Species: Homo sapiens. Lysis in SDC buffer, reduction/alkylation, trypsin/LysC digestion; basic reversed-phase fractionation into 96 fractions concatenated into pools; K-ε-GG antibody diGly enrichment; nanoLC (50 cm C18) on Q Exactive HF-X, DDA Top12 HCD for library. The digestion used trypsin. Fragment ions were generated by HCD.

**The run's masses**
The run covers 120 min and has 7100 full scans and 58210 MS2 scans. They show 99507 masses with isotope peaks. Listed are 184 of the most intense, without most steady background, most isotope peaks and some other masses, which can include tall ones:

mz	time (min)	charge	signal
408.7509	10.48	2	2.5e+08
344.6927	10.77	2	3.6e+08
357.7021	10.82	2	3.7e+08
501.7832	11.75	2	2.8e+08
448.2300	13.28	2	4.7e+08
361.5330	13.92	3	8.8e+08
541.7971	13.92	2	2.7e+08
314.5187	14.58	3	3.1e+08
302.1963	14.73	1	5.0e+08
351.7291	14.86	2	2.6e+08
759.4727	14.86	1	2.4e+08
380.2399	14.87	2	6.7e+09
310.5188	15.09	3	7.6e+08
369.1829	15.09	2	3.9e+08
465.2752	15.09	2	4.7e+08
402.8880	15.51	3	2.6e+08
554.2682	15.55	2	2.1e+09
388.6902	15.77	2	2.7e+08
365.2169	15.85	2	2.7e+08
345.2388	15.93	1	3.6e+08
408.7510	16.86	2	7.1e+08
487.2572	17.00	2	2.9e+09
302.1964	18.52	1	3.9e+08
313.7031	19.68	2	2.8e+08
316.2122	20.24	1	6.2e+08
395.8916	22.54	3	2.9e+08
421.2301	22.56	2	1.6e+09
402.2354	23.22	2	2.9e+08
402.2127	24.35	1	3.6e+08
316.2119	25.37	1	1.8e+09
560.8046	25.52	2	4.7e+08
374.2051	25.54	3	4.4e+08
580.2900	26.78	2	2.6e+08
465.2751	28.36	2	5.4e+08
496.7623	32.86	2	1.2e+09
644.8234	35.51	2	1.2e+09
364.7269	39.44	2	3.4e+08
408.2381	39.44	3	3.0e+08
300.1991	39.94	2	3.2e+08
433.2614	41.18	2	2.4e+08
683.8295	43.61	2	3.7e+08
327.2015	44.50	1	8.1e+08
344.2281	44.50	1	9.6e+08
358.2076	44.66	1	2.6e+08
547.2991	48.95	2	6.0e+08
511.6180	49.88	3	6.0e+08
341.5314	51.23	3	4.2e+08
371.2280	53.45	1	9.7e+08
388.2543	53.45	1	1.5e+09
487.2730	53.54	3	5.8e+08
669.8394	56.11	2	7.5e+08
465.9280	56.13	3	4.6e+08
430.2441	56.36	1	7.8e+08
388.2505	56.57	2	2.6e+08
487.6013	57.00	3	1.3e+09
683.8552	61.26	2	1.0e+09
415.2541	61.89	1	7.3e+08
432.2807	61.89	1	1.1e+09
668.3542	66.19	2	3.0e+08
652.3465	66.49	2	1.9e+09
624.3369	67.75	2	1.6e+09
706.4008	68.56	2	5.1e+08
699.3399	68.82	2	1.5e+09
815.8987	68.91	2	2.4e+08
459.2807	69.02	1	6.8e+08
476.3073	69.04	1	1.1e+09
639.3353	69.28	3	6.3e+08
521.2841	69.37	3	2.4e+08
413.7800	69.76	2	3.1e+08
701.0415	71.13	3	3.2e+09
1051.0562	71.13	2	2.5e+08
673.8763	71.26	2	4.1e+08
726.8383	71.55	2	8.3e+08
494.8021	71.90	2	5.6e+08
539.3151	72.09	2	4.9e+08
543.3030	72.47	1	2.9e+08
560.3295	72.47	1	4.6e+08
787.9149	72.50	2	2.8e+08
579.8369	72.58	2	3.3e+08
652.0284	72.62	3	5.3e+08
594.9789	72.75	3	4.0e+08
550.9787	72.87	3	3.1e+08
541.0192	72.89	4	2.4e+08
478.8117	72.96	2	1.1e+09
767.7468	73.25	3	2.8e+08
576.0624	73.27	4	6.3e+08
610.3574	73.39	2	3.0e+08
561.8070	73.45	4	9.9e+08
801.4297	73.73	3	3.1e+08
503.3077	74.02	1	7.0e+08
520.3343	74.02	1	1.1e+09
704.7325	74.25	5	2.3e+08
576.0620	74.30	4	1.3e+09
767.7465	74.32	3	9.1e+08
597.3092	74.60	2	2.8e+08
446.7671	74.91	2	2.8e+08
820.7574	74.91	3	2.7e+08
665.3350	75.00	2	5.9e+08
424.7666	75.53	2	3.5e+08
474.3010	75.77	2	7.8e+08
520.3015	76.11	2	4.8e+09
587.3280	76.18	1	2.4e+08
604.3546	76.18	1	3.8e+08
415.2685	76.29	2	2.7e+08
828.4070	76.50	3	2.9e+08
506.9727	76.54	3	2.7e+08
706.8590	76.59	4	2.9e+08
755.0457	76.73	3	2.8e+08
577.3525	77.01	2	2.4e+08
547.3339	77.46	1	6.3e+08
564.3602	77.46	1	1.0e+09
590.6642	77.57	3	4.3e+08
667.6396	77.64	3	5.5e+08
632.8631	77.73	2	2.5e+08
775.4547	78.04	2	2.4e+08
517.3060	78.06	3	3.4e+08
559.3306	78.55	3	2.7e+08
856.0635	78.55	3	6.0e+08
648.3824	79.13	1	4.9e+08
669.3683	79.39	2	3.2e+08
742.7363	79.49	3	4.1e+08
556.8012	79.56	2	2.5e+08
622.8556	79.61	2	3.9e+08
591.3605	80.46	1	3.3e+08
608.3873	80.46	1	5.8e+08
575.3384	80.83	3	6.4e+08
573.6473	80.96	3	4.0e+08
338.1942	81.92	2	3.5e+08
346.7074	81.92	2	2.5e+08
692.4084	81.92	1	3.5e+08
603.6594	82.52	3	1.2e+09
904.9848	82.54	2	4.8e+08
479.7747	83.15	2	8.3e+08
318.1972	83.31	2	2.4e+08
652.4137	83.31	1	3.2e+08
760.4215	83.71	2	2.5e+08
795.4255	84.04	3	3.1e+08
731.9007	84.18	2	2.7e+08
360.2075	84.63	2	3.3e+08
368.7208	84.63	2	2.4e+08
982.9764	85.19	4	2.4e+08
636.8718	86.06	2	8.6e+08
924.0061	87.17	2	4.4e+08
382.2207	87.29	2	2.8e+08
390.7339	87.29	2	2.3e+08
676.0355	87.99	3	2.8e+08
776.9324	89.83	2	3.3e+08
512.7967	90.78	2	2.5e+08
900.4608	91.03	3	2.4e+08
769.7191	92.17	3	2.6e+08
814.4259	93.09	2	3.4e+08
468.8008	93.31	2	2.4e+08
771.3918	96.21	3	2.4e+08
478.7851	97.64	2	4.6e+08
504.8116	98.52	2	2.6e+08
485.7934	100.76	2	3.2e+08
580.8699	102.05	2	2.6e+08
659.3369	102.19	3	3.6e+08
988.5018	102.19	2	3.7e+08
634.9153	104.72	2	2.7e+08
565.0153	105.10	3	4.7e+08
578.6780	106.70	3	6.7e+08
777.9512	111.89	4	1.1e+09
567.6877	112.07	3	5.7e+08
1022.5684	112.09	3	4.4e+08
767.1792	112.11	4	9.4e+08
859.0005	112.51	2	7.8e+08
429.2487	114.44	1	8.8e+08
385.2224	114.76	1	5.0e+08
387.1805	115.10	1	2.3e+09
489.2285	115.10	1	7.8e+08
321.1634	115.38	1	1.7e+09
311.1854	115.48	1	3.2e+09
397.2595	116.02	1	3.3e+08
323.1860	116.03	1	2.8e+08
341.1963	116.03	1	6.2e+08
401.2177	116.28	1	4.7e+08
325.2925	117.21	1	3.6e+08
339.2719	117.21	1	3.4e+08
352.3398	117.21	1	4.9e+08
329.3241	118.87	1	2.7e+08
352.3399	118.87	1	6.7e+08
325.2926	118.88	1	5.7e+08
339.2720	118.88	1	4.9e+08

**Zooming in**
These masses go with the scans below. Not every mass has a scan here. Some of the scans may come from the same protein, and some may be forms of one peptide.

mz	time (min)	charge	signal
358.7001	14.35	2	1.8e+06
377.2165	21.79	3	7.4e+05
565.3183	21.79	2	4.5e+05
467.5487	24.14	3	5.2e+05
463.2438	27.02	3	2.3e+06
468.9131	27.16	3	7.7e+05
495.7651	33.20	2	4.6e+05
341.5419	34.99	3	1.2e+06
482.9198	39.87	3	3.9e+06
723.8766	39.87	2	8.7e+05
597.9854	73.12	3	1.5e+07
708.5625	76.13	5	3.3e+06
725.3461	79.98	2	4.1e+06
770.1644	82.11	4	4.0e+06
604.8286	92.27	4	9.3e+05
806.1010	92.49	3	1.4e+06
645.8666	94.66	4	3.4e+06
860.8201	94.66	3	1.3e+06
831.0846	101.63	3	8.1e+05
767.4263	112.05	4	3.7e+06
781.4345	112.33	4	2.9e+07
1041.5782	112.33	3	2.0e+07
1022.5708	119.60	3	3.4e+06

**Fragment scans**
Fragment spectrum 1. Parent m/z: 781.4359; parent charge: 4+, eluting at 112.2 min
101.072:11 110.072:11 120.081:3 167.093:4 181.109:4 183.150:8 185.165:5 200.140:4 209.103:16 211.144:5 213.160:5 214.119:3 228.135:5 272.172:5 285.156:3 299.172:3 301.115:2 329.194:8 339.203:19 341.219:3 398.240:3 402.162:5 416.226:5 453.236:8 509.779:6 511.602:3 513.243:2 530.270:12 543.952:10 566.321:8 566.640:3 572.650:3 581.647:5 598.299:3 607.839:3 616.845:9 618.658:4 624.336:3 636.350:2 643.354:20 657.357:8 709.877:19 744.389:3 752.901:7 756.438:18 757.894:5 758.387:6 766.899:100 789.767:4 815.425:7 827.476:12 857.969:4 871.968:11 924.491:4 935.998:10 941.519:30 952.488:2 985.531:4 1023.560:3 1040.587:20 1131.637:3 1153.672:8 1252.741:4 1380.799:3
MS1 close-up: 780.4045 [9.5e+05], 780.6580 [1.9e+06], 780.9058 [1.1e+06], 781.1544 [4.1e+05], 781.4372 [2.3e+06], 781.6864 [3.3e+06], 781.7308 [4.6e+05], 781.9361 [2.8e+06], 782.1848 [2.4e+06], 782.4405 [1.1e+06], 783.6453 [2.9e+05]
Possible sequences: {"HAFEIIH[+57.0215]LLTGENPLQVLVNAIINSGPR": "likely"}
Protein: Small ribosomal subunit protein uS7 (RPS5, P46782), if the peptide is right
Peak assignments:
101.072	immonium Q
110.072	immonium H
120.081	immonium F
181.109	a2
183.150	internal-PL-CO
185.165	internal-VL-CO
200.140	internal-QV-CO
209.103	b2
211.144	internal-PL
213.160	internal-VL
214.119	internal-VN
228.135	internal-QV
272.172	y2
285.156	internal-VNA
299.172	internal-NAI
301.115	internal-GEN
329.194	y3
339.203	internal-PLQ
341.219	internal-LQV
398.240	internal-LVNA
402.162	internal-TGEN
416.226	y4
453.236	b7 2+
509.779	b8 2+
511.602	b13 3+
513.243	y5-NH3
530.270	y5
543.952	b14 3+
566.321	b9 2+
581.647	b15 3+
598.299	b5
607.839	b10-H2O 2+
616.845	b10 2+
624.336	b16 3+
636.350	b11-H2O 2+
643.354	y6
657.357	b17 3+
709.877	b12 2+
756.438	y7
757.894	b13-H2O 2+
758.387	b13-NH3 2+
766.899	b13 2+
789.767	b21 3+
815.425	b14 2+
827.476	y8
871.968	b15 2+
924.491	y9-NH3
935.998	b16 2+
941.519	y9
985.531	b17 2+
1023.560	y10-NH3
1040.587	y10
1131.637	b9
1153.672	y11
1252.741	y12
1380.799	y13

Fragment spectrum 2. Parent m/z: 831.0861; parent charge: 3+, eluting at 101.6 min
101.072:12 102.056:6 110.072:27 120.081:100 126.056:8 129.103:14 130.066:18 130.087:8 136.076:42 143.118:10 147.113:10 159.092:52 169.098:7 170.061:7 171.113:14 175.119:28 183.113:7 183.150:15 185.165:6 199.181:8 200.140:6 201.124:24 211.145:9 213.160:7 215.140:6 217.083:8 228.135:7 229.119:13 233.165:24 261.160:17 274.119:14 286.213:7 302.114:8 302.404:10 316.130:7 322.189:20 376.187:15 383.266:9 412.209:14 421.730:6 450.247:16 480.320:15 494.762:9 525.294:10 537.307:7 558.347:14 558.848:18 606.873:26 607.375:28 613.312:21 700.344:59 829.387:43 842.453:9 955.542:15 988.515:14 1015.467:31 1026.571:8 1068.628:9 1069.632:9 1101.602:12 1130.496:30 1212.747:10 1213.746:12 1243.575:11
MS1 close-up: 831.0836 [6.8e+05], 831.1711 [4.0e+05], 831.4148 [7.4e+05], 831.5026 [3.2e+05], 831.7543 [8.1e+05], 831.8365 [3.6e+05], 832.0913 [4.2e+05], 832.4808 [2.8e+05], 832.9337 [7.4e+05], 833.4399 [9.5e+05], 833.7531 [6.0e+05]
Possible sequences: {"LGIK[+114.0429]M[+15.9949]VTDIFLDWESYQFR": "near certain"}
Protein: Small subunit processome component 20 homolog (UTP20, O75691)
Peak assignments:
101.072	immonium Q
102.056	immonium E
120.081	immonium F
136.076	immonium Y
143.118	a2
159.092	immonium W
171.113	b2
175.119	y1
183.113	internal-VT-H2O
201.124	internal-VT
217.083	internal-TD
229.119	internal-DI
233.165	internal-IF-CO
261.160	internal-IF
274.119	internal-DW-CO
302.114	internal-DW
316.130	internal-WE
322.189	y2
376.187	internal-DIF
450.247	y3
494.762	b8 2+
613.312	y4
700.344	y5
829.387	y6
988.515	b8
1015.467	y7
1101.602	b9
1130.496	y8
1243.575	y9

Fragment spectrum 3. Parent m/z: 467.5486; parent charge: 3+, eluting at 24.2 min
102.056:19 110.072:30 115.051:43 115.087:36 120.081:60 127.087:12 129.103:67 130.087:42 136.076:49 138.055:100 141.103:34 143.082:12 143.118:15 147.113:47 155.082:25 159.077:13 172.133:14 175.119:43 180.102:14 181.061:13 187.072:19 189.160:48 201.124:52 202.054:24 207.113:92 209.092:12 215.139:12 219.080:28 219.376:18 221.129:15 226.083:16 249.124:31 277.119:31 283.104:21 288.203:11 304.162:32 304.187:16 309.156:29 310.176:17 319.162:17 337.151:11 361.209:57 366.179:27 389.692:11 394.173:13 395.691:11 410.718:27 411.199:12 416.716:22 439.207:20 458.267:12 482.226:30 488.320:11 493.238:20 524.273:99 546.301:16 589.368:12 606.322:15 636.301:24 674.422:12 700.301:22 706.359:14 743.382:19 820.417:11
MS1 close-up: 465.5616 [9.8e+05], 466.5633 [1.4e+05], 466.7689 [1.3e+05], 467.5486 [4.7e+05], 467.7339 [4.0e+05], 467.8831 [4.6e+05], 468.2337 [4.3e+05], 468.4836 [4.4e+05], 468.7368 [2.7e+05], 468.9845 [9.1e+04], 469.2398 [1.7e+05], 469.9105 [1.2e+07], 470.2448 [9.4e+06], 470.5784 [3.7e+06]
Possible sequences: {"AM[+15.9949]FEVNM[+15.9949]K[+114.0429]ER": "very likely"}
Protein: Kelch repeat and BTB domain-containing protein 3 (KBTBD3, Q8NAB2)
Peak assignments:
102.056	immonium E
120.081	immonium F
155.082	b2-CH4SO
175.119	y1
219.080	b2
304.162	y2
546.301	y3
743.382	y5-CH4SO

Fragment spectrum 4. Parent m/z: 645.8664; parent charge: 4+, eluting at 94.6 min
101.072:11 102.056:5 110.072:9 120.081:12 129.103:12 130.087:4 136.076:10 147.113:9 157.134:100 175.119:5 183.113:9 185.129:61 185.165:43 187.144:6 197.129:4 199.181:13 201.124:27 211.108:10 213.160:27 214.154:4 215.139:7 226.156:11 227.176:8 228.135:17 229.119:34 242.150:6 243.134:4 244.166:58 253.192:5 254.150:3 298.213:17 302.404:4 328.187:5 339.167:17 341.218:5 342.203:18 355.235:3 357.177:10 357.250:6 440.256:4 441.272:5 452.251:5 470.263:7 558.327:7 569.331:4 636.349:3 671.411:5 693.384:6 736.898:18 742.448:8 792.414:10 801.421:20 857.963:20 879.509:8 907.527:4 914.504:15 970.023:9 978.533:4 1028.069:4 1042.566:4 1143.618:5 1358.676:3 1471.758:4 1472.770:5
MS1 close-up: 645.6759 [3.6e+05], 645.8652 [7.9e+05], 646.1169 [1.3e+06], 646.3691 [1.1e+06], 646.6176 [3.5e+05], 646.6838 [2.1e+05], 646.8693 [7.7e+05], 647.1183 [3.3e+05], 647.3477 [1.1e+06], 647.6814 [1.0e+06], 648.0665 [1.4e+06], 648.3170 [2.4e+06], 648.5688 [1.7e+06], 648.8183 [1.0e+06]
Possible sequences: {"ALLVEVQLLESK[+114.0429]TYHALSNLPK": "near certain"}
Protein: 26S proteasome non-ATPase regulatory subunit 11 (PSMD11, O00231)
Peak assignments:
101.072	immonium Q
102.056	immonium E
110.072	immonium H
129.103	y1-H2O
130.087	y1-NH3
136.076	immonium Y
147.113	y1
157.134	a2
183.113	internal-LS-H2O
185.129	b2
185.165	internal-LV-CO
199.181	internal-LL-CO
201.124	internal-LS
211.108	internal-VE-H2O
213.160	internal-LV
214.154	internal-QL-CO
215.139	internal-LE-CO
226.156	y2-H2O
227.176	internal-LL
228.135	internal-VQ
229.119	internal-VE
242.150	internal-QL
243.134	internal-LE
244.166	y2
298.213	b3
328.187	internal-VEV
339.167	internal-EVQ-H2O
341.218	internal-VQL
342.203	internal-LVE
355.235	internal-QLL
357.177	internal-EVQ
357.250	y3
440.256	y8 2+
441.272	internal-LVEV
470.263	internal-EVQL
558.327	y5
671.411	y6
693.384	y11 2+
736.898	y12 2+
742.448	y7
792.414	y13-H2O 2+
801.421	y13 2+
857.963	y14 2+
879.509	y8
914.504	y15 2+
970.023	y16-NH3 2+
978.533	y16 2+
1028.069	y17 2+
1042.566	y9
1143.618	y10

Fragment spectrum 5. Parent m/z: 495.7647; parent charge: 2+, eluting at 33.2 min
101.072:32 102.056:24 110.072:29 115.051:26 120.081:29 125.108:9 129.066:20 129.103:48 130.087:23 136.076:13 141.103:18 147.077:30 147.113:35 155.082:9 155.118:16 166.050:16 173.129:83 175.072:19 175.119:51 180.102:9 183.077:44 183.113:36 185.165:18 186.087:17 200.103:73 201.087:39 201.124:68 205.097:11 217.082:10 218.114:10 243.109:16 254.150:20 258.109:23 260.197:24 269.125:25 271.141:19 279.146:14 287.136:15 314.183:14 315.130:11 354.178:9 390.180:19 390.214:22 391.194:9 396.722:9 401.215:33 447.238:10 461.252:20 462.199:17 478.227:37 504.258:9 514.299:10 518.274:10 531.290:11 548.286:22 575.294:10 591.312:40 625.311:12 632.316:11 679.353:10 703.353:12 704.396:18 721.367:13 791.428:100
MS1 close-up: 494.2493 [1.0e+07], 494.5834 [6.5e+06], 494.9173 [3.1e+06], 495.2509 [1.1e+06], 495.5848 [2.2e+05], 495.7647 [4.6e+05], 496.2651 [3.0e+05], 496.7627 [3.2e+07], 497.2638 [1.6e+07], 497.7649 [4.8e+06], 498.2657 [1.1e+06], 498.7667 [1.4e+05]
Possible sequences: {"AQSLLSTDR": "very likely"}
Protein: 26S proteasome non-ATPase regulatory subunit 11 (PSMD11, O00231)
Peak assignments:
101.072	immonium Q
175.119	y1
183.077	b2-NH3
200.103	b2
269.125	b3-H2O
287.136	b3
391.194	y3
478.227	y4
591.312	y5
704.396	y6
791.428	y7

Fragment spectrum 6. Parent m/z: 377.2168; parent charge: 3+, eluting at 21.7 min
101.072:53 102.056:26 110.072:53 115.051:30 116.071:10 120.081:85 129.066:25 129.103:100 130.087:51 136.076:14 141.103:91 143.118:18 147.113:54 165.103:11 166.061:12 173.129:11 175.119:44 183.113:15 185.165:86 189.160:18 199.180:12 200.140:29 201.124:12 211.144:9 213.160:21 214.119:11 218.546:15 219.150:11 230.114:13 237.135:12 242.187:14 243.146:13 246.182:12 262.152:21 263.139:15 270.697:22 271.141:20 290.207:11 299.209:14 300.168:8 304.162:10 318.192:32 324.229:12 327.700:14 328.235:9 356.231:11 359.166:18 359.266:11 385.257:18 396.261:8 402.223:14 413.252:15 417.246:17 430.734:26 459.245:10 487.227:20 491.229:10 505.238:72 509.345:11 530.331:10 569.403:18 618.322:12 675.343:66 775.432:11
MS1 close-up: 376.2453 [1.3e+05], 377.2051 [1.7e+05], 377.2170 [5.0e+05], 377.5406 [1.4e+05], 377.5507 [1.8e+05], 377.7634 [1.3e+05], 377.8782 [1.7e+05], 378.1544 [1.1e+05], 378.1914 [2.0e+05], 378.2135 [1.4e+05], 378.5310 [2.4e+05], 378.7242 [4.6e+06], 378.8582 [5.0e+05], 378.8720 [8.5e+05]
Possible sequences: {"VLK[+114.0429]GIENSR": "near certain"}
Protein: Zinc finger protein 337 (ZNF337, Q9Y3M9)
Peak assignments:
102.056	immonium E
175.119	y1
185.165	a2
213.160	b2
219.150	b3-H2O 2+
262.152	y2
359.166	y3-NH3
413.252	internal-LK[+114.0429]G
459.245	y7 2+
487.227	y4-H2O
505.238	y4
618.322	y5
675.343	y6

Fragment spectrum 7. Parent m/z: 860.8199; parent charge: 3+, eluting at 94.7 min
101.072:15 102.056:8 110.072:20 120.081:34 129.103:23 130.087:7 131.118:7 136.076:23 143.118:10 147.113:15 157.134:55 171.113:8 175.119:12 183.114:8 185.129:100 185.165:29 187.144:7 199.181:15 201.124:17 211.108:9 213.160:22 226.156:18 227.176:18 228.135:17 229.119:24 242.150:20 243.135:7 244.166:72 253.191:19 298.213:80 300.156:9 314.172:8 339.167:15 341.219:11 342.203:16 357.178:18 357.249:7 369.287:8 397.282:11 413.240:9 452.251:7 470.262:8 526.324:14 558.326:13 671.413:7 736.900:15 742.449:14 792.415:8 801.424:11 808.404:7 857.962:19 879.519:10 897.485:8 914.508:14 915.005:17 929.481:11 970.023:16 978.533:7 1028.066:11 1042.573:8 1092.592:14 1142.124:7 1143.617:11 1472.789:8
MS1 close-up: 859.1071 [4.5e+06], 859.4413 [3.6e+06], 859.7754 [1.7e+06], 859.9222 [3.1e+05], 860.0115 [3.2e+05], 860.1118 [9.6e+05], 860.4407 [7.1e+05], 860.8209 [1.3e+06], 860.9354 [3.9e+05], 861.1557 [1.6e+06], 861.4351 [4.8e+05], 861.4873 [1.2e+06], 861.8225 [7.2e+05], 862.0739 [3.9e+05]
The same neutral mass as scan 4, at another charge and at about the same time. Recurring here: scan 4's y9, y10, y12 2+, y13 2+, y14 2+, y15 2+, y16 2+ and y17 2+.
Possible sequences: {"ALLVEVQLLESK[+114.0429]TYHALSNLPK": "near certain"}
Protein: 26S proteasome non-ATPase regulatory subunit 11 (PSMD11, O00231)
Peak assignments:
101.072	immonium Q
102.056	immonium E
110.072	immonium H
129.103	y1-H2O
130.087	y1-NH3
136.076	immonium Y
147.113	y1
157.134	a2
183.114	internal-LS-H2O
185.129	b2
185.165	internal-LV-CO
199.181	internal-LL-CO
201.124	internal-LS
211.108	internal-VE-H2O
213.160	internal-LV
226.156	y2-H2O
227.176	internal-LL
228.135	internal-VQ
229.119	internal-VE
242.150	internal-QL
243.135	internal-LE
244.166	y2
298.213	b3
339.167	internal-EVQ-H2O
341.219	internal-VQL
342.203	internal-LVE
357.178	internal-EVQ
357.249	y3
369.287	a4
397.282	b4
470.262	internal-EVQL
526.324	b5
558.326	y5
671.413	y6
736.900	y12 2+
742.449	y7
792.415	y13-H2O 2+
801.424	y13 2+
857.962	y14 2+
914.508	y15 2+
915.005	y15 2+ 13C
970.023	y16-NH3 2+
978.533	y16 2+
1028.066	y17 2+
1042.573	y9
1092.592	y18 2+
1142.124	y19 2+
1143.617	y10
1472.789	y12

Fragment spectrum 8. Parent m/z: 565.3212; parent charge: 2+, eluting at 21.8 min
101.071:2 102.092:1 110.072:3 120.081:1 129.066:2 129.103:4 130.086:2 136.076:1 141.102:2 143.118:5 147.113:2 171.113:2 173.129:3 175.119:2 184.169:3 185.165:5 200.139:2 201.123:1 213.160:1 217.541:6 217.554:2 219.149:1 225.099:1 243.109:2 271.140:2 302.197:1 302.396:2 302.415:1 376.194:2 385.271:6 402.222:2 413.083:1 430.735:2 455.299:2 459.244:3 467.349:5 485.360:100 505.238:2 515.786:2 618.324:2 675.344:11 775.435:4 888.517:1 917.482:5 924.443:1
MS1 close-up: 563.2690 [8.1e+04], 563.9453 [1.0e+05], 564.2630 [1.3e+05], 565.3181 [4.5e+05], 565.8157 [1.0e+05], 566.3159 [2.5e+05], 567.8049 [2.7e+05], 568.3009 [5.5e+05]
Same neutral mass as scan 6, in a different charge state and at about the same time. Recurring here: that scan's b2, y1, y4, y5, y6 and y7 2+.
Possible sequences: {"VLK[+114.0429]GIENSR": "near certain"}
Protein: Zinc finger protein 337 (ZNF337, Q9Y3M9)
Peak assignments:
175.119	y1
185.165	a2
213.160	b2
376.194	y3
455.299	b3
459.244	y7 2+
505.238	y4
515.786	y8 2+
618.324	y5
675.344	y6
917.482	y7

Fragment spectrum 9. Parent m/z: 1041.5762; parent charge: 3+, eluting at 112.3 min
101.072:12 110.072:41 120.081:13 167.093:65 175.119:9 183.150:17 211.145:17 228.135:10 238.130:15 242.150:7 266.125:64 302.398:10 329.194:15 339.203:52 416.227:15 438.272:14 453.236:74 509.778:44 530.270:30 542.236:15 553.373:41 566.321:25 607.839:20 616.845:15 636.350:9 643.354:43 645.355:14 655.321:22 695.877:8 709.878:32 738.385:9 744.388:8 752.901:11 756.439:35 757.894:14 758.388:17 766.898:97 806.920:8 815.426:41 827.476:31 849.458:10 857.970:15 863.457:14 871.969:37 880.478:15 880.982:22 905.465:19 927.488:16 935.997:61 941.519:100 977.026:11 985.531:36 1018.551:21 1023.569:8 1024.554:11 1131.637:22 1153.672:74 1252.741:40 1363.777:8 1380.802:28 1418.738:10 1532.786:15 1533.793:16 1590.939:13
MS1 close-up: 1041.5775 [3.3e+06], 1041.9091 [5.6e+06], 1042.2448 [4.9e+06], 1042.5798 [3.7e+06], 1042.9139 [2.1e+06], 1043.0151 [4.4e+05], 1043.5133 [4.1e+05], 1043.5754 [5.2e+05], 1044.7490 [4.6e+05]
Possible sequences: {"H[+57.0215]AFEIIHLLTGENPLQVLVNAIINSGPR": "toss-up", "[+57.0215]-HAFEIIHLLTGENPLQVLVNAIINSGPR": "long shot"}
Too few site-determining ions to place the modification firmly.
Protein: Small ribosomal subunit protein uS7 (RPS5, P46782), if the peptide is right
Peak assignments (top candidate):
101.072	immonium Q
110.072	immonium H
120.081	immonium F
167.093	a1
175.119	y1
183.150	internal-PL-CO
211.145	internal-PL
228.135	internal-QV
238.130	a2
242.150	internal-LQ
266.125	b2
329.194	y3
339.203	internal-PLQ
416.227	y4
438.272	internal-PLQV
453.236	b7 2+
509.778	b8 2+
530.270	y5
542.236	b4
566.321	b9 2+
607.839	b10-H2O 2+
616.845	b10 2+
636.350	b11-H2O 2+
643.354	y6
645.355	b11 2+
655.321	b5
709.878	b12 2+
756.439	y7
757.894	b13-H2O 2+
758.388	b13-NH3 2+
766.898	b13 2+
806.920	b14-NH3 2+
815.426	b14 2+
827.476	y8
863.457	b15-NH3 2+
871.969	b15 2+
905.465	b7
927.488	b16-NH3 2+
935.997	b16 2+
941.519	y9
977.026	b17-NH3 2+
985.531	b17 2+
1018.551	b8
1023.569	y10-NH3
1131.637	b9
1153.672	y11
1252.741	y12
1363.777	y13-NH3
1380.802	y13
1418.738	b12
1532.786	b13
1533.793	b13 13C
1590.939	y15

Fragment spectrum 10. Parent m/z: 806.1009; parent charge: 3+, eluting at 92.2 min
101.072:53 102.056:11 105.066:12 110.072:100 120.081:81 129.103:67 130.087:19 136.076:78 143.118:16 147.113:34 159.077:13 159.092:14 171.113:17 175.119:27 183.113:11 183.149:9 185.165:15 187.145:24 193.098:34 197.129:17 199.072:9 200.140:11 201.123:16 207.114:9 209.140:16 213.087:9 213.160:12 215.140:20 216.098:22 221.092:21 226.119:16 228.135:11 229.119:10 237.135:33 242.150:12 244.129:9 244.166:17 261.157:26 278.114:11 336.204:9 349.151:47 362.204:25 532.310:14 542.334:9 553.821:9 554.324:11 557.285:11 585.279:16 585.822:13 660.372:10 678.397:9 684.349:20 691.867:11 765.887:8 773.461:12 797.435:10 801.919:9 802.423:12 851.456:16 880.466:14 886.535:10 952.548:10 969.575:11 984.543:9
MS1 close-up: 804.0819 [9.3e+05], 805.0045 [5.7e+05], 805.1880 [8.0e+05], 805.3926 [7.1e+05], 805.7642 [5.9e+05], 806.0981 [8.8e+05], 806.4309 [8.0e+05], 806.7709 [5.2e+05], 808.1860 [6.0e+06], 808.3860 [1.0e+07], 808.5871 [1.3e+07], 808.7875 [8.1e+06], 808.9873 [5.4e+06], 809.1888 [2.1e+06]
Possible sequences: {"GYQVHVLTFTVHM[+15.9949]LLQGLTNK at M+1": "near certain"}
Protein: Small subunit processome component 20 homolog (UTP20, O75691)
Peak assignments:
101.072	immonium Q
110.072	immonium H
120.081	immonium F
129.103	y1-H2O
130.087	y1-NH3
136.076	immonium Y
143.118	internal-GL-CO
147.113	y1
171.113	internal-GL
183.113	internal-TV-H2O
185.165	internal-VL-CO
187.145	internal-LT-CO
193.098	a2
197.129	internal-LT-H2O
200.140	internal-QV-CO
201.123	internal-TV
209.140	internal-VH-CO
213.160	internal-VL
215.140	internal-LT
216.098	internal-TN
221.092	b2
228.135	internal-QV
237.135	internal-VH
242.150	internal-LQ
244.129	y2-NH3
261.157	y2
336.204	internal-VHV
349.151	b3
362.204	y3
532.310	y5
553.821	y10-CH4SO 2+
554.324	y10-CH4SO 2+ 13C
557.285	a5
585.279	b5
585.822	y10 2+
660.372	y6
684.349	b6
691.867	b12 2+
773.461	y7
797.435	b7
880.466	b8-H2O
886.535	y8
952.548	y17-CH4SO 2+
969.575	y9-CH4SO
984.543	y17 2+

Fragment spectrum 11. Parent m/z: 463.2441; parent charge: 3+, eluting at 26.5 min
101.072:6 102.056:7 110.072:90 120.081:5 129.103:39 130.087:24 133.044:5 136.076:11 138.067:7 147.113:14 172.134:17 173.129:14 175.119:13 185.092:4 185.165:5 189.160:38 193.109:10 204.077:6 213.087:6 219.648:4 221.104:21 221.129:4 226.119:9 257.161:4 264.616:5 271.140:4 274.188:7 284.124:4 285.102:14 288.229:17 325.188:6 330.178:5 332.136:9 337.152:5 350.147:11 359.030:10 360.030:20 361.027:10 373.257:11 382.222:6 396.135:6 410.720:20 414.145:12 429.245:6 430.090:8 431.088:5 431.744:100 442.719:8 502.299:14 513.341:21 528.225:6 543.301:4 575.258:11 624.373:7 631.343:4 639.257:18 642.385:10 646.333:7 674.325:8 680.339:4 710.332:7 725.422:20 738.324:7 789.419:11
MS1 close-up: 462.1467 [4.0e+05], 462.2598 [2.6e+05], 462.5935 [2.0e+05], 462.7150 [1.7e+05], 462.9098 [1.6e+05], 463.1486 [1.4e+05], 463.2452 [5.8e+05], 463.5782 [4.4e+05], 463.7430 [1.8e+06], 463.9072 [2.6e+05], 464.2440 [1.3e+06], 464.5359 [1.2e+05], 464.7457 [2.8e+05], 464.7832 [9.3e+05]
Possible sequences: {"SK[+114.0429]VVNDEEVVR": "very likely"}
Protein: Small subunit processome component 20 homolog (UTP20, O75691)
Peak assignments:
102.056	immonium E
175.119	y1
257.161	y2-NH3
274.188	y2
330.178	b2
373.257	y3
429.245	b3
502.299	y4
631.343	y5

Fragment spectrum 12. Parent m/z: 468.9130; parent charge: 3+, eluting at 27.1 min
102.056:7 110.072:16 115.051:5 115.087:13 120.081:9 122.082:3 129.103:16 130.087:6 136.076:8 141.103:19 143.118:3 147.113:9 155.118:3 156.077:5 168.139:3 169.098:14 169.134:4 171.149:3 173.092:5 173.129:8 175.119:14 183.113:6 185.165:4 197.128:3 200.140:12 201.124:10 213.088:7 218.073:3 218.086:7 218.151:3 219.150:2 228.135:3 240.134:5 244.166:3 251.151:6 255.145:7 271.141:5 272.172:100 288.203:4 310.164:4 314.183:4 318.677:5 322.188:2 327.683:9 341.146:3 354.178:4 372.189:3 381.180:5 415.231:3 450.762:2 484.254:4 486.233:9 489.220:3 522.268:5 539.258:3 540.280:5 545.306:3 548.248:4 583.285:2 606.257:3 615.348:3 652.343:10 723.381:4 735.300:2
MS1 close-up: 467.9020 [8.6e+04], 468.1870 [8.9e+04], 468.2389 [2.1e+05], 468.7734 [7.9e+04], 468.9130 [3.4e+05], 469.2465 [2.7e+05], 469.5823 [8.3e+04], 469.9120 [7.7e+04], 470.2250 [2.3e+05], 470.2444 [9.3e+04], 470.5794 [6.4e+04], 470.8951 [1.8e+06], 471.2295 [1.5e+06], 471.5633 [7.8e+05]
Possible sequences: {"EK[+114.0429]NPVAPAPDPR": "near certain"}
Protein: Small subunit processome component 20 homolog (UTP20, O75691)
Peak assignments:
102.056	a1
175.119	y1
240.134	internal-APA
255.145	y2-NH3
272.172	y2
354.178	b2-H2O
372.189	b2
381.180	internal-PAPD
484.254	y4
486.233	b3
583.285	b4
652.343	y6
723.381	y7

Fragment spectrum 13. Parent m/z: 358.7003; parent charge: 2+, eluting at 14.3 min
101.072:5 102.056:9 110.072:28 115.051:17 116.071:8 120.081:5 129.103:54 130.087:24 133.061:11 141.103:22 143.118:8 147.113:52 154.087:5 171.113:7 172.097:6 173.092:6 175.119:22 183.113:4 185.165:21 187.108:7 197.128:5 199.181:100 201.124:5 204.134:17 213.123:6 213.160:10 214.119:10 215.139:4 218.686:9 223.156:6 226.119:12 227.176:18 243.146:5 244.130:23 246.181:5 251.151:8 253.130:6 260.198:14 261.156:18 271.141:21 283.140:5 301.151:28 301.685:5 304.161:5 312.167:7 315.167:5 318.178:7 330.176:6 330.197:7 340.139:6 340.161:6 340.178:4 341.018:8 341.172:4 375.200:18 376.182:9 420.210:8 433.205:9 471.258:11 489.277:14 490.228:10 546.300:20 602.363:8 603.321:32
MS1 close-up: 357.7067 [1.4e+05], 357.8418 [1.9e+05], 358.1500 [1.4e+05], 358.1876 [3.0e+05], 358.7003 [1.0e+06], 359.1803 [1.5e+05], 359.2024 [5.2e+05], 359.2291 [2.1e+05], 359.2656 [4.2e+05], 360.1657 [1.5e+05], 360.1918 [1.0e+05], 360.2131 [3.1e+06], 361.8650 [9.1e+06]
Possible sequences: {"LLDGGNK": "very likely", "ILDGGNK": "long shot"}
I/L variants: identical fragment masses.
Protein: Isoform 6 of Agrin (AGRN, O00468-6) (or a close relative)
Peak assignments (top candidate):
129.103	y1-H2O
130.087	y1-NH3
147.113	y1
199.181	a2
227.176	b2
243.146	y2-H2O
244.130	y2-NH3
261.156	y2
301.151	y3-NH3
318.178	y3
375.200	y4
490.228	y5

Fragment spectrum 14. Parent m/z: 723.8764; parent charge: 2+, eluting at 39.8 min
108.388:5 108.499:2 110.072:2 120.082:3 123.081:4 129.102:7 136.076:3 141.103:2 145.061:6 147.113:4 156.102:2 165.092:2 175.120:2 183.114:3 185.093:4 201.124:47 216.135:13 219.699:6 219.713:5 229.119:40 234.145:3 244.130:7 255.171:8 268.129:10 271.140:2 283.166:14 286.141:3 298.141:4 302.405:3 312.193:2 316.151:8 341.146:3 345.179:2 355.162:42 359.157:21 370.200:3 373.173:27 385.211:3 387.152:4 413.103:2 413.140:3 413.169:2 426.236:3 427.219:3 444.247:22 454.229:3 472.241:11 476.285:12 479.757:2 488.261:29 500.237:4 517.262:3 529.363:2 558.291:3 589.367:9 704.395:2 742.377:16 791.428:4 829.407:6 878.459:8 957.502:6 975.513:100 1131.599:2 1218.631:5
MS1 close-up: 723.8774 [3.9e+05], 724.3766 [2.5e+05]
Possible sequences: {"DISGVPSSDLK[+114.0429]SK": "near certain"}
Protein: Zinc finger protein 69 homolog B (ZFP69B, Q9UJL9)
Peak assignments:
129.102	y1-H2O
145.061	internal-SG
147.113	y1
185.093	internal-PS
201.124	a2
216.135	y2-H2O
229.119	b2
234.145	y2
244.130	internal-SGV
298.141	b3-H2O
316.151	b3
345.179	a4
355.162	b4-H2O
373.173	b4
387.152	internal-PSSD
444.247	a5
454.229	b5-H2O
472.241	b5
476.285	y3
488.261	y8 2+
500.237	internal-PSSDL
558.291	internal-SDLK[+114.0429]
589.367	y4
704.395	y5
742.377	internal-PSSDLK[+114.0429]
791.428	y6
878.459	y7
957.502	y8-H2O
975.513	y8
1131.599	y10
1218.631	y11

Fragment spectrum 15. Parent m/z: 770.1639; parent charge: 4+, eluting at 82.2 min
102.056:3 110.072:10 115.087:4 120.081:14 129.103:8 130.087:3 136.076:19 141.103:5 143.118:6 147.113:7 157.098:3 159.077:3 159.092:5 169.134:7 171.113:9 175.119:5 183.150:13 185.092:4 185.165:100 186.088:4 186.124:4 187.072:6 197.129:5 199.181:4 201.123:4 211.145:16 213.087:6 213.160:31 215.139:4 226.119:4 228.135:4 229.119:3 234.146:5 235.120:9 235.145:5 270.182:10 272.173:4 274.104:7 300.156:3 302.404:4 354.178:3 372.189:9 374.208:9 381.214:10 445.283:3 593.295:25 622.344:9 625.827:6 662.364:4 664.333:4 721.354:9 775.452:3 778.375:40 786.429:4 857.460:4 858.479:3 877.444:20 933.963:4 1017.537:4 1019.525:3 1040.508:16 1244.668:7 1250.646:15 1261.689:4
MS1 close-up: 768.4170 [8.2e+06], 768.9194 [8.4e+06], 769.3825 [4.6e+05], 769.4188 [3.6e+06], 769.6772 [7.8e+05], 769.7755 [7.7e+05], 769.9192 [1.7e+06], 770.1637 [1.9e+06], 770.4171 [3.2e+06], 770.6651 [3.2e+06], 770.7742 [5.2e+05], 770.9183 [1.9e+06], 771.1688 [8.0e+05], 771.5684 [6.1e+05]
Possible sequences: {"VLGESPVPHTVLNLK[+114.0429]EPLYVGGAPDFSK": "very likely"}
Protein: Isoform 6 of Agrin (AGRN, O00468-6)
Peak assignments:
102.056	immonium E
110.072	immonium H
120.081	immonium F
129.103	y1-H2O
130.087	y1-NH3
136.076	immonium Y
143.118	internal-LG-CO
147.113	y1
157.098	internal-VG
159.077	internal-GE-CO
169.134	internal-PV-CO
171.113	internal-LG
183.150	internal-PL-CO
185.092	internal-SP
185.165	a2
186.088	internal-GGA
187.072	internal-GE
197.129	internal-PV
201.123	internal-TV
211.145	internal-PL
213.087	internal-PD
213.160	b2
226.119	internal-GAP
228.135	internal-LN
234.146	y2
235.120	internal-PH
270.182	b3
274.104	internal-GES
300.156	internal-LGE
354.178	internal-K[+114.0429]E-H2O
372.189	internal-K[+114.0429]E
374.208	internal-PLY
381.214	y3
593.295	y5
625.827	y12 2+
662.364	internal-PHTVLN
664.333	y6
721.354	y7
778.375	y8
786.429	b21 3+
877.444	y9
1017.537	b10
1040.508	y10
1250.646	y12

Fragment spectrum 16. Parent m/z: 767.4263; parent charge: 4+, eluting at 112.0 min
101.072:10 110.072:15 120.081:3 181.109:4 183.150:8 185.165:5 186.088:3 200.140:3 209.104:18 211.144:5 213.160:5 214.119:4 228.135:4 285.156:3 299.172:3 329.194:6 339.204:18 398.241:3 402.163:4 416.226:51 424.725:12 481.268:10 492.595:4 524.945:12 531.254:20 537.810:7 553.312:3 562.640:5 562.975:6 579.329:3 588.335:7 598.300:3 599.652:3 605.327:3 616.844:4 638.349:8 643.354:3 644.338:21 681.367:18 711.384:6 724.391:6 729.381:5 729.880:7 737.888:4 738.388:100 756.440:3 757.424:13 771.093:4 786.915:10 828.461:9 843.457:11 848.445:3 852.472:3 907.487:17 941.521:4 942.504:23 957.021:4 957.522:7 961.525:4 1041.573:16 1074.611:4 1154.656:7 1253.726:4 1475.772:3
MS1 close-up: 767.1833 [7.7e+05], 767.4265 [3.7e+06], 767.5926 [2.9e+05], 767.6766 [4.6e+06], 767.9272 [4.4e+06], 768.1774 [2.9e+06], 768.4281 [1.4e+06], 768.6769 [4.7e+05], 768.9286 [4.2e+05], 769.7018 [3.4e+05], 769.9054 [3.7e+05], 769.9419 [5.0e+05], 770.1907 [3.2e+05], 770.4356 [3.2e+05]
Possible sequences: {"HAFEIIHLLTGENPLQVLVNAIIN[+0.9840]SGPR": "near certain"}
Protein: Small ribosomal subunit protein uS7 (RPS5, P46782)
Peak assignments:
101.072	immonium Q
110.072	immonium H
120.081	immonium F
181.109	a2
183.150	internal-PL-CO
185.165	internal-VL-CO
186.088	internal-NA
200.140	internal-QV-CO
209.104	b2
211.144	internal-PL
213.160	internal-VL
214.119	internal-VN
228.135	internal-QV
285.156	internal-VNA
299.172	internal-NAI
329.194	y3
339.204	internal-PLQ
398.241	internal-LVNA
402.163	internal-TGEN
416.226	y4
424.725	b7 2+
481.268	b8 2+
492.595	b13 3+
524.945	b14 3+
531.254	y5
537.810	b9 2+
562.640	b15 3+
562.975	b15 3+ 13C
579.329	b10-H2O 2+
588.335	b10 2+
598.300	b5
605.327	b16 3+
616.844	b11 2+
638.349	b17 3+
644.338	y6
681.367	b12 2+
711.384	b6
729.381	b13-H2O 2+
729.880	b13-NH3 2+
738.388	b13 2+
757.424	y7
786.915	b14 2+
828.461	y8
843.457	b15 2+
848.445	b7
907.487	b16 2+
942.504	y9
957.021	b17 2+
957.522	b17 2+ 13C
961.525	b8
1041.573	y10
1074.611	b9
1154.656	y11
1253.726	y12
1475.772	b13

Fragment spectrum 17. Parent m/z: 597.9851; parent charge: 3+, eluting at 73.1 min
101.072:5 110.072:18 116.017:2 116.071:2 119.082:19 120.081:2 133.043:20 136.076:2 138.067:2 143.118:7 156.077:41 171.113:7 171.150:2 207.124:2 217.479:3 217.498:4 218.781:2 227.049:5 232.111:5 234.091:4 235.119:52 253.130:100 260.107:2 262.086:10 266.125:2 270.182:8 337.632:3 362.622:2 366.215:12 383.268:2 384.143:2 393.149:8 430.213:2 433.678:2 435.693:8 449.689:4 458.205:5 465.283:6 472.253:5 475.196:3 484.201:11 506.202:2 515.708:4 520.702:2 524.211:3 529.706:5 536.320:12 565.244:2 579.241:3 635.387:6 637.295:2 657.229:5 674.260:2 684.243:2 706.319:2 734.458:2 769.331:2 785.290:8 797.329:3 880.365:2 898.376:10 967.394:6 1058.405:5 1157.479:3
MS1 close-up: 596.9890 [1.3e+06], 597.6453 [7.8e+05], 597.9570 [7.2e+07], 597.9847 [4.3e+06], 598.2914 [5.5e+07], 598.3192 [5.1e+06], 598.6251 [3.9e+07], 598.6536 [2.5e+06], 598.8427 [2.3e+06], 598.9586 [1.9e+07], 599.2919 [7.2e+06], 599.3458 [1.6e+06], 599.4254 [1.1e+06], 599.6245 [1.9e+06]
Possible sequences: unidentified

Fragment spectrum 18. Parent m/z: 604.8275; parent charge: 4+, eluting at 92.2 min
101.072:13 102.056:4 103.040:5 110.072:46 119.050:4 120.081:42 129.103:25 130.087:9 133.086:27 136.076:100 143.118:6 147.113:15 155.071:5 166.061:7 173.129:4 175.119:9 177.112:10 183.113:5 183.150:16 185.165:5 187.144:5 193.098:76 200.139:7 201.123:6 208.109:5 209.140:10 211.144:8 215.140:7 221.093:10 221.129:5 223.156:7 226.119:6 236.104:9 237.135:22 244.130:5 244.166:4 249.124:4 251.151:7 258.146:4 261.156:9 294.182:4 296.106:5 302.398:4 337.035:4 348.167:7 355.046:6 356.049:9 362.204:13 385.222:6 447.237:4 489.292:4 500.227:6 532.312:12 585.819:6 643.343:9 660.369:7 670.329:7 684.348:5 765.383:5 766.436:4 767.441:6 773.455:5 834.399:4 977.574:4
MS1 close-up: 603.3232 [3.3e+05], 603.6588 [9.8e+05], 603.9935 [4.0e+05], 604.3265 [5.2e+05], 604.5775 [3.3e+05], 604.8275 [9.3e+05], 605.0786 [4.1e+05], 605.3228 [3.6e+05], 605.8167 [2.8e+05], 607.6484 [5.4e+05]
Possible sequences: {"GYQVHVLTFTVHM[+15.9949]LLQGLTNK at M+1": "near certain"}
Protein: Small subunit processome component 20 homolog (UTP20, O75691)
Peak assignments:
101.072	immonium Q
110.072	immonium H
120.081	immonium F
129.103	y1-H2O
130.087	y1-NH3
136.076	immonium Y
147.113	y1
173.129	internal-TV-CO
183.113	internal-TV-H2O
187.144	internal-LT-CO
193.098	a2
201.123	internal-TV
209.140	internal-VH-CO
215.140	internal-LT
221.093	b2
221.129	internal-TF-CO
237.135	internal-VH
244.130	y2-NH3
249.124	internal-TF
258.146	y5-NH3 2+
261.156	y2
362.204	y3
532.312	y5
585.819	y10 2+
643.343	y6-NH3
660.369	y6
684.348	b6
765.383	b13 2+
773.455	y7

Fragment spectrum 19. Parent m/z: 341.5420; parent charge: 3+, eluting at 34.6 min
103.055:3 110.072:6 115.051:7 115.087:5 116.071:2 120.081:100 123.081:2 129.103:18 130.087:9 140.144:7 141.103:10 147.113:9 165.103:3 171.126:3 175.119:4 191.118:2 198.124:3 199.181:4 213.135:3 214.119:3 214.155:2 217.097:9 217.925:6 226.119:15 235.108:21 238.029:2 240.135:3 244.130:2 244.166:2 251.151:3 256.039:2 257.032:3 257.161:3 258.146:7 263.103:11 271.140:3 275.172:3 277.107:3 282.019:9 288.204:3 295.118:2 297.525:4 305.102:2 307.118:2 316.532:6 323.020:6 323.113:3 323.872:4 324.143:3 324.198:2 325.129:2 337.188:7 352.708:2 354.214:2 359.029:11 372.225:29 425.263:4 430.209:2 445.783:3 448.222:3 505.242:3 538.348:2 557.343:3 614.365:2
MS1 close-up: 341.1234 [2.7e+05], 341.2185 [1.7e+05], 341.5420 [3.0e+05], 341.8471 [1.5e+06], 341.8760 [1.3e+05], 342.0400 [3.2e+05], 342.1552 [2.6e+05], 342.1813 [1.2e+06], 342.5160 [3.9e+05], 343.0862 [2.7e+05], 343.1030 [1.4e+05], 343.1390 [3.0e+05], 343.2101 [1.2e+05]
Possible sequences: {"EK[+114.0429]LLHLR": "toss-up", "GVEAKLHLR": "toss-up"}
The evidence is split between these peptides.
Protein: Small subunit processome component 20 homolog (UTP20, O75691), if the peptide is right
Peak assignments (top candidate):
110.072	immonium H
175.119	y1
213.135	y3 2+
288.204	y2
425.263	y3
538.348	y4

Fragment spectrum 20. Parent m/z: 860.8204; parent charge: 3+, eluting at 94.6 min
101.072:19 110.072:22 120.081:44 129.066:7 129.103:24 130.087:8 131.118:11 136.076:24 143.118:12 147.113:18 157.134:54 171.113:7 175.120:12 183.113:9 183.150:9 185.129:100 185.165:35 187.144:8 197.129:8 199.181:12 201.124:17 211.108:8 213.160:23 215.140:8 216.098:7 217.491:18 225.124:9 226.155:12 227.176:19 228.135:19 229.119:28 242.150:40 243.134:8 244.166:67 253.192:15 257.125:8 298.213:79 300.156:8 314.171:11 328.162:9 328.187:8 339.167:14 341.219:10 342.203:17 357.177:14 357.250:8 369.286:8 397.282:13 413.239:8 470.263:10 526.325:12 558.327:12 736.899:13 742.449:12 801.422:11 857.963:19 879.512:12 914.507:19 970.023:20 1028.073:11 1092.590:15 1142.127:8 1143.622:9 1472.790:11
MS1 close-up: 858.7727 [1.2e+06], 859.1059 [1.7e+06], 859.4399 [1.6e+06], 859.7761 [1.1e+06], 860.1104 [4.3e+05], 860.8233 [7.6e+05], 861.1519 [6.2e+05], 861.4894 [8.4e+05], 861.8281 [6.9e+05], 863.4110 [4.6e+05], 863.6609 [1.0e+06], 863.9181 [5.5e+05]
The same precursor as scan 7 and at about the same time. Recurring here: scan 7's y12, y12 2+, y13 2+, y14 2+, y15 2+, y17 2+, y18 2+ and y19 2+.
Possible sequences: {"ALLVEVQLLESK[+114.0429]TYHALSNLPK": "near certain"}
Protein: 26S proteasome non-ATPase regulatory subunit 11 (PSMD11, O00231)
Peak assignments:
101.072	immonium Q
110.072	immonium H
129.103	y1-H2O
130.087	y1-NH3
136.076	immonium Y
147.113	y1
157.134	a2
183.113	internal-LS-H2O
185.129	b2
185.165	internal-LV-CO
199.181	internal-LL-CO
201.124	internal-LS
211.108	internal-VE-H2O
213.160	internal-LV
215.140	internal-LE-CO
225.124	internal-LE-H2O
226.155	y2-H2O
227.176	internal-LL
228.135	internal-VQ
229.119	internal-VE
242.150	internal-QL
243.134	internal-LE
244.166	y2
298.213	b3
328.187	internal-VEV
339.167	internal-EVQ-H2O
341.219	internal-VQL
342.203	internal-LVE
357.177	internal-EVQ
357.250	y3
369.286	a4
397.282	b4
470.263	internal-EVQL
526.325	b5
558.327	y5
736.899	y12 2+
742.449	y7
801.422	y13 2+
857.963	y14 2+
879.512	y8
914.507	y15 2+
970.023	y16-NH3 2+
1028.073	y17 2+
1092.590	y18 2+
1142.127	y19 2+
1143.622	y10
1472.790	y12

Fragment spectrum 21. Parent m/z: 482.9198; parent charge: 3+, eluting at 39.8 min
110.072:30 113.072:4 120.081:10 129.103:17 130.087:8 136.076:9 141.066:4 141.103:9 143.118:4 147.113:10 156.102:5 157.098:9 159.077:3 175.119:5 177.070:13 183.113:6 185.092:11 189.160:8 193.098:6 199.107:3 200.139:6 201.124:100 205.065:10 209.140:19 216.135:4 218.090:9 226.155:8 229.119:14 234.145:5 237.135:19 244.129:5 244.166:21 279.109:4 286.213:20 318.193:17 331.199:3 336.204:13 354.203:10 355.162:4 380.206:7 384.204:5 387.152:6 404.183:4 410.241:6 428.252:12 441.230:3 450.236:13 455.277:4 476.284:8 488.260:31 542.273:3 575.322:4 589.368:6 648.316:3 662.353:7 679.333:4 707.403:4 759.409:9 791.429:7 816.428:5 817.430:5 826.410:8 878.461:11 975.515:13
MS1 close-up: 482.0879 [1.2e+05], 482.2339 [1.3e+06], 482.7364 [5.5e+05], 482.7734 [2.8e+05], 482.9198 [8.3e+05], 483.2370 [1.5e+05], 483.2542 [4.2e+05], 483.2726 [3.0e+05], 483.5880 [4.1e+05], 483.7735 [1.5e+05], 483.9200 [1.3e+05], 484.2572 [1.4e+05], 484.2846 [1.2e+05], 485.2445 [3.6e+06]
Same neutral mass as scan 14, at another charge and at about the same time. Shared peaks include that scan's y1, y2, y3, y4, y6, y7, y8 and y8 2+.
Possible sequences: {"DISGVPSSDLK[+114.0429]SK": "near certain"}
Protein: Zinc finger protein 69 homolog B (ZFP69B, Q9UJL9)
Peak assignments:
129.103	y1-H2O
130.087	y1-NH3
147.113	y1
201.124	a2
216.135	y2-H2O
229.119	b2
234.145	y2
244.129	internal-SGV
355.162	b4-H2O
387.152	internal-PSSD
476.284	y3
488.260	y8 2+
589.368	y4
791.429	y6
878.461	y7
975.515	y8

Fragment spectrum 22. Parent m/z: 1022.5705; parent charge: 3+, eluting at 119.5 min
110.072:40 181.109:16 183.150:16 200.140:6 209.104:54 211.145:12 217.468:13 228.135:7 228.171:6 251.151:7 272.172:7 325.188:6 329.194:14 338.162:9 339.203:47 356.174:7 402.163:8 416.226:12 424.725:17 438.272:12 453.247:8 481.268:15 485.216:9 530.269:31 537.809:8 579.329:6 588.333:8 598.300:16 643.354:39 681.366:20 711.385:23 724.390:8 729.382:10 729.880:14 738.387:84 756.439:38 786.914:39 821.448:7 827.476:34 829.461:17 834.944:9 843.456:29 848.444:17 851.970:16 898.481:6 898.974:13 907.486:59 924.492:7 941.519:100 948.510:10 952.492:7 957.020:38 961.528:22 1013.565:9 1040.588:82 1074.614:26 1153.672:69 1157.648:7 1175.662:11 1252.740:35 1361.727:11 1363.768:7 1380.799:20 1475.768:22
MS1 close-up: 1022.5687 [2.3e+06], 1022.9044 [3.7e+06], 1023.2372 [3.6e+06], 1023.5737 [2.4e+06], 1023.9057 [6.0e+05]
Against scan 16, this peptide measures about 0.99 Da lighter. Recurring here: that scan's b13, b13 2+, b14 2+, b15 2+, b16 2+, b17 2+, y3 and y4. Moved by the same mass: scan 16's y5 to 530.269, y6 to 643.354, y7 to 756.439, y8 to 827.476, y9 to 941.519.
Possible sequences: {"HAFEIIHLLTGENPLQVLVNAIINSGPR": "near certain"}
Protein: Small ribosomal subunit protein uS7 (RPS5, P46782)
Peak assignments:
110.072	immonium H
181.109	a2
183.150	internal-PL-CO
200.140	internal-QV-CO
209.104	b2
211.145	internal-PL
228.135	internal-QV
251.151	internal-IH
272.172	y2
325.188	internal-NPL
329.194	y3
338.162	b3-H2O
339.203	internal-PLQ
356.174	b3
402.163	internal-TGEN
416.226	y4
424.725	b7 2+
438.272	internal-PLQV
453.247	internal-NPLQ
481.268	b8 2+
485.216	b4
530.269	y5
537.809	b9 2+
579.329	b10-H2O 2+
588.333	b10 2+
598.300	b5
643.354	y6
681.366	b12 2+
711.385	b6
729.382	b13-H2O 2+
729.880	b13-NH3 2+
738.387	b13 2+
756.439	y7
786.914	b14 2+
827.476	y8
834.944	b15-NH3 2+
843.456	b15 2+
848.444	b7
898.481	b16-H2O 2+
898.974	b16-NH3 2+
907.486	b16 2+
924.492	y9-NH3
941.519	y9
948.510	b17-NH3 2+
957.020	b17 2+
961.528	b8
1013.565	b18 2+
1040.588	y10
1074.614	b9
1153.672	y11
1157.648	b10-H2O
1175.662	b10
1252.740	y12
1361.727	b12
1363.768	y13-NH3
1380.799	y13
1475.768	b13

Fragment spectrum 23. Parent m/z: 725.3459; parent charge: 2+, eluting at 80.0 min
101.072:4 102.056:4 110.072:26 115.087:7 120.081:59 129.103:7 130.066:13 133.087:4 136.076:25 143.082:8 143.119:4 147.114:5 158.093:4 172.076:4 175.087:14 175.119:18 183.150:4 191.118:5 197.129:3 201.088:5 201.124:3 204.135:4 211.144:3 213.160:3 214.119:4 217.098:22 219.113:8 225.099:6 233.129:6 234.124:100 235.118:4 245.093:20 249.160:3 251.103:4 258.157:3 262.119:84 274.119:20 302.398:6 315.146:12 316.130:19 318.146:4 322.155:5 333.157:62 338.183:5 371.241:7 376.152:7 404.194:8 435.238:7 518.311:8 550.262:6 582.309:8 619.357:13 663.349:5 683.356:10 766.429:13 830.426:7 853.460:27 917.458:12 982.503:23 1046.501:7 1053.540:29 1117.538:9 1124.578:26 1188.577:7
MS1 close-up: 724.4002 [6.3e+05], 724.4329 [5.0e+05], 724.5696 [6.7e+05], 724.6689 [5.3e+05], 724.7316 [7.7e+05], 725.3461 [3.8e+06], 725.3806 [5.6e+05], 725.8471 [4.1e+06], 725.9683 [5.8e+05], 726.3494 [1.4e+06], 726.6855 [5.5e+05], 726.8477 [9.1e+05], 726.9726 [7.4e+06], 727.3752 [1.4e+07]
Possible sequences: {"NFAAESFTFLM[+15.9949]R": "near certain"}
Protein: Small subunit processome component 20 homolog (UTP20, O75691)
Peak assignments:
102.056	immonium E
115.087	internal-AA-CO
120.081	immonium F
143.082	internal-AA
158.093	y1-NH3
175.119	y1
191.118	internal-FA-CO
201.088	internal-AE
219.113	internal-FA
234.124	a2
245.093	b2-NH3
258.157	y2-CH4SO
262.119	b2
315.146	b3-H2O
316.130	b3-NH3
322.155	y2
333.157	b3
371.241	y3-CH4SO
404.194	b4
435.238	y3
518.311	y4-CH4SO
550.262	y9-H2O 2+
582.309	y4
619.357	y5-CH4SO
683.356	y5
766.429	y6-CH4SO
830.426	y6
853.460	y7-CH4SO
917.458	y7
982.503	y8-CH4SO
1046.501	y8
1053.540	y9-CH4SO
1117.538	y9
1124.578	y10-CH4SO
1188.577	y10

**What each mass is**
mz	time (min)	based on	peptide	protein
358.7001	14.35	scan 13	LLDGGNK	AGRN (or a close relative)
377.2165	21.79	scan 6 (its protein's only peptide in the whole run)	VLK[+114.0429]GIENSR	ZNF337 (rests on one peptide)
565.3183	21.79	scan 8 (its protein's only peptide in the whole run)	VLK[+114.0429]GIENSR	ZNF337 (rests on one peptide)
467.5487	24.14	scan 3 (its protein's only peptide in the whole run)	AM[+15.9949]FEVNM[+15.9949]K[+114.0429]ER	KBTBD3 (rests on one peptide)
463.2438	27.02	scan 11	SK[+114.0429]VVNDEEVVR	UTP20
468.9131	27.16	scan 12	EK[+114.0429]NPVAPAPDPR	UTP20
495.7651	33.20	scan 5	AQSLLSTDR	PSMD11
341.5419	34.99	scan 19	EK[+114.0429]LLHLR (uncertain)	UTP20, if the peptide is right
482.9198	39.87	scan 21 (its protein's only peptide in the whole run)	DISGVPSSDLK[+114.0429]SK	ZFP69B (rests on one peptide)
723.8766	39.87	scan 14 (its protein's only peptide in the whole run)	DISGVPSSDLK[+114.0429]SK	ZFP69B (rests on one peptide)
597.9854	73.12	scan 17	unlabelled	-
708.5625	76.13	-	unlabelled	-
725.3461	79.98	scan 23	NFAAESFTFLM[+15.9949]R	UTP20
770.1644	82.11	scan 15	VLGESPVPHTVLNLK[+114.0429]EPLYVGGAPDFSK	AGRN
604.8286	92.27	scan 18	GYQVHVLTFTVHM[+15.9949]LLQGLTNK at M+1	UTP20
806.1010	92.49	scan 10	GYQVHVLTFTVHM[+15.9949]LLQGLTNK at M+1	UTP20
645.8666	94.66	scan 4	ALLVEVQLLESK[+114.0429]TYHALSNLPK	PSMD11
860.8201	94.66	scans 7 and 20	ALLVEVQLLESK[+114.0429]TYHALSNLPK	PSMD11
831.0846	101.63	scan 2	LGIK[+114.0429]M[+15.9949]VTDIFLDWESYQFR	UTP20
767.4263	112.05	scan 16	HAFEIIHLLTGENPLQVLVNAIIN[+0.9840]SGPR	RPS5
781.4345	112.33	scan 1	HAFEIIH[+57.0215]LLTGENPLQVLVNAIINSGPR (uncertain)	RPS5, if the peptide is right
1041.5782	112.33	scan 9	H[+57.0215]AFEIIHLLTGENPLQVLVNAIINSGPR (uncertain)	RPS5, if the peptide is right
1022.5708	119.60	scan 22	HAFEIIHLLTGENPLQVLVNAIINSGPR	RPS5

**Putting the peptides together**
- Scans 2, 10, 11, 12, 18 and 23: 5 peptides of Small subunit processome component 20 homolog (UTP20, O75691). These scans cover residues 187-198, 1154-1172, 1810-1820, 1895-1915 and 2041-2052 of its 2785 residues. Scan 19 may belong here too.
- Scans 4, 5, 7 and 20: 2 peptides of 26S proteasome non-ATPase regulatory subunit 11 (PSMD11, O00231). These scans cover residues 12-20 and 164-185 of its 422 residues.
- Scans 13 and 15: 2 peptides of Isoform 6 of Agrin (AGRN, O00468-6). These scans cover residues 85-91 and 1746-1773 of its 2045 residues. 1 of the peptides could also come from a close relative.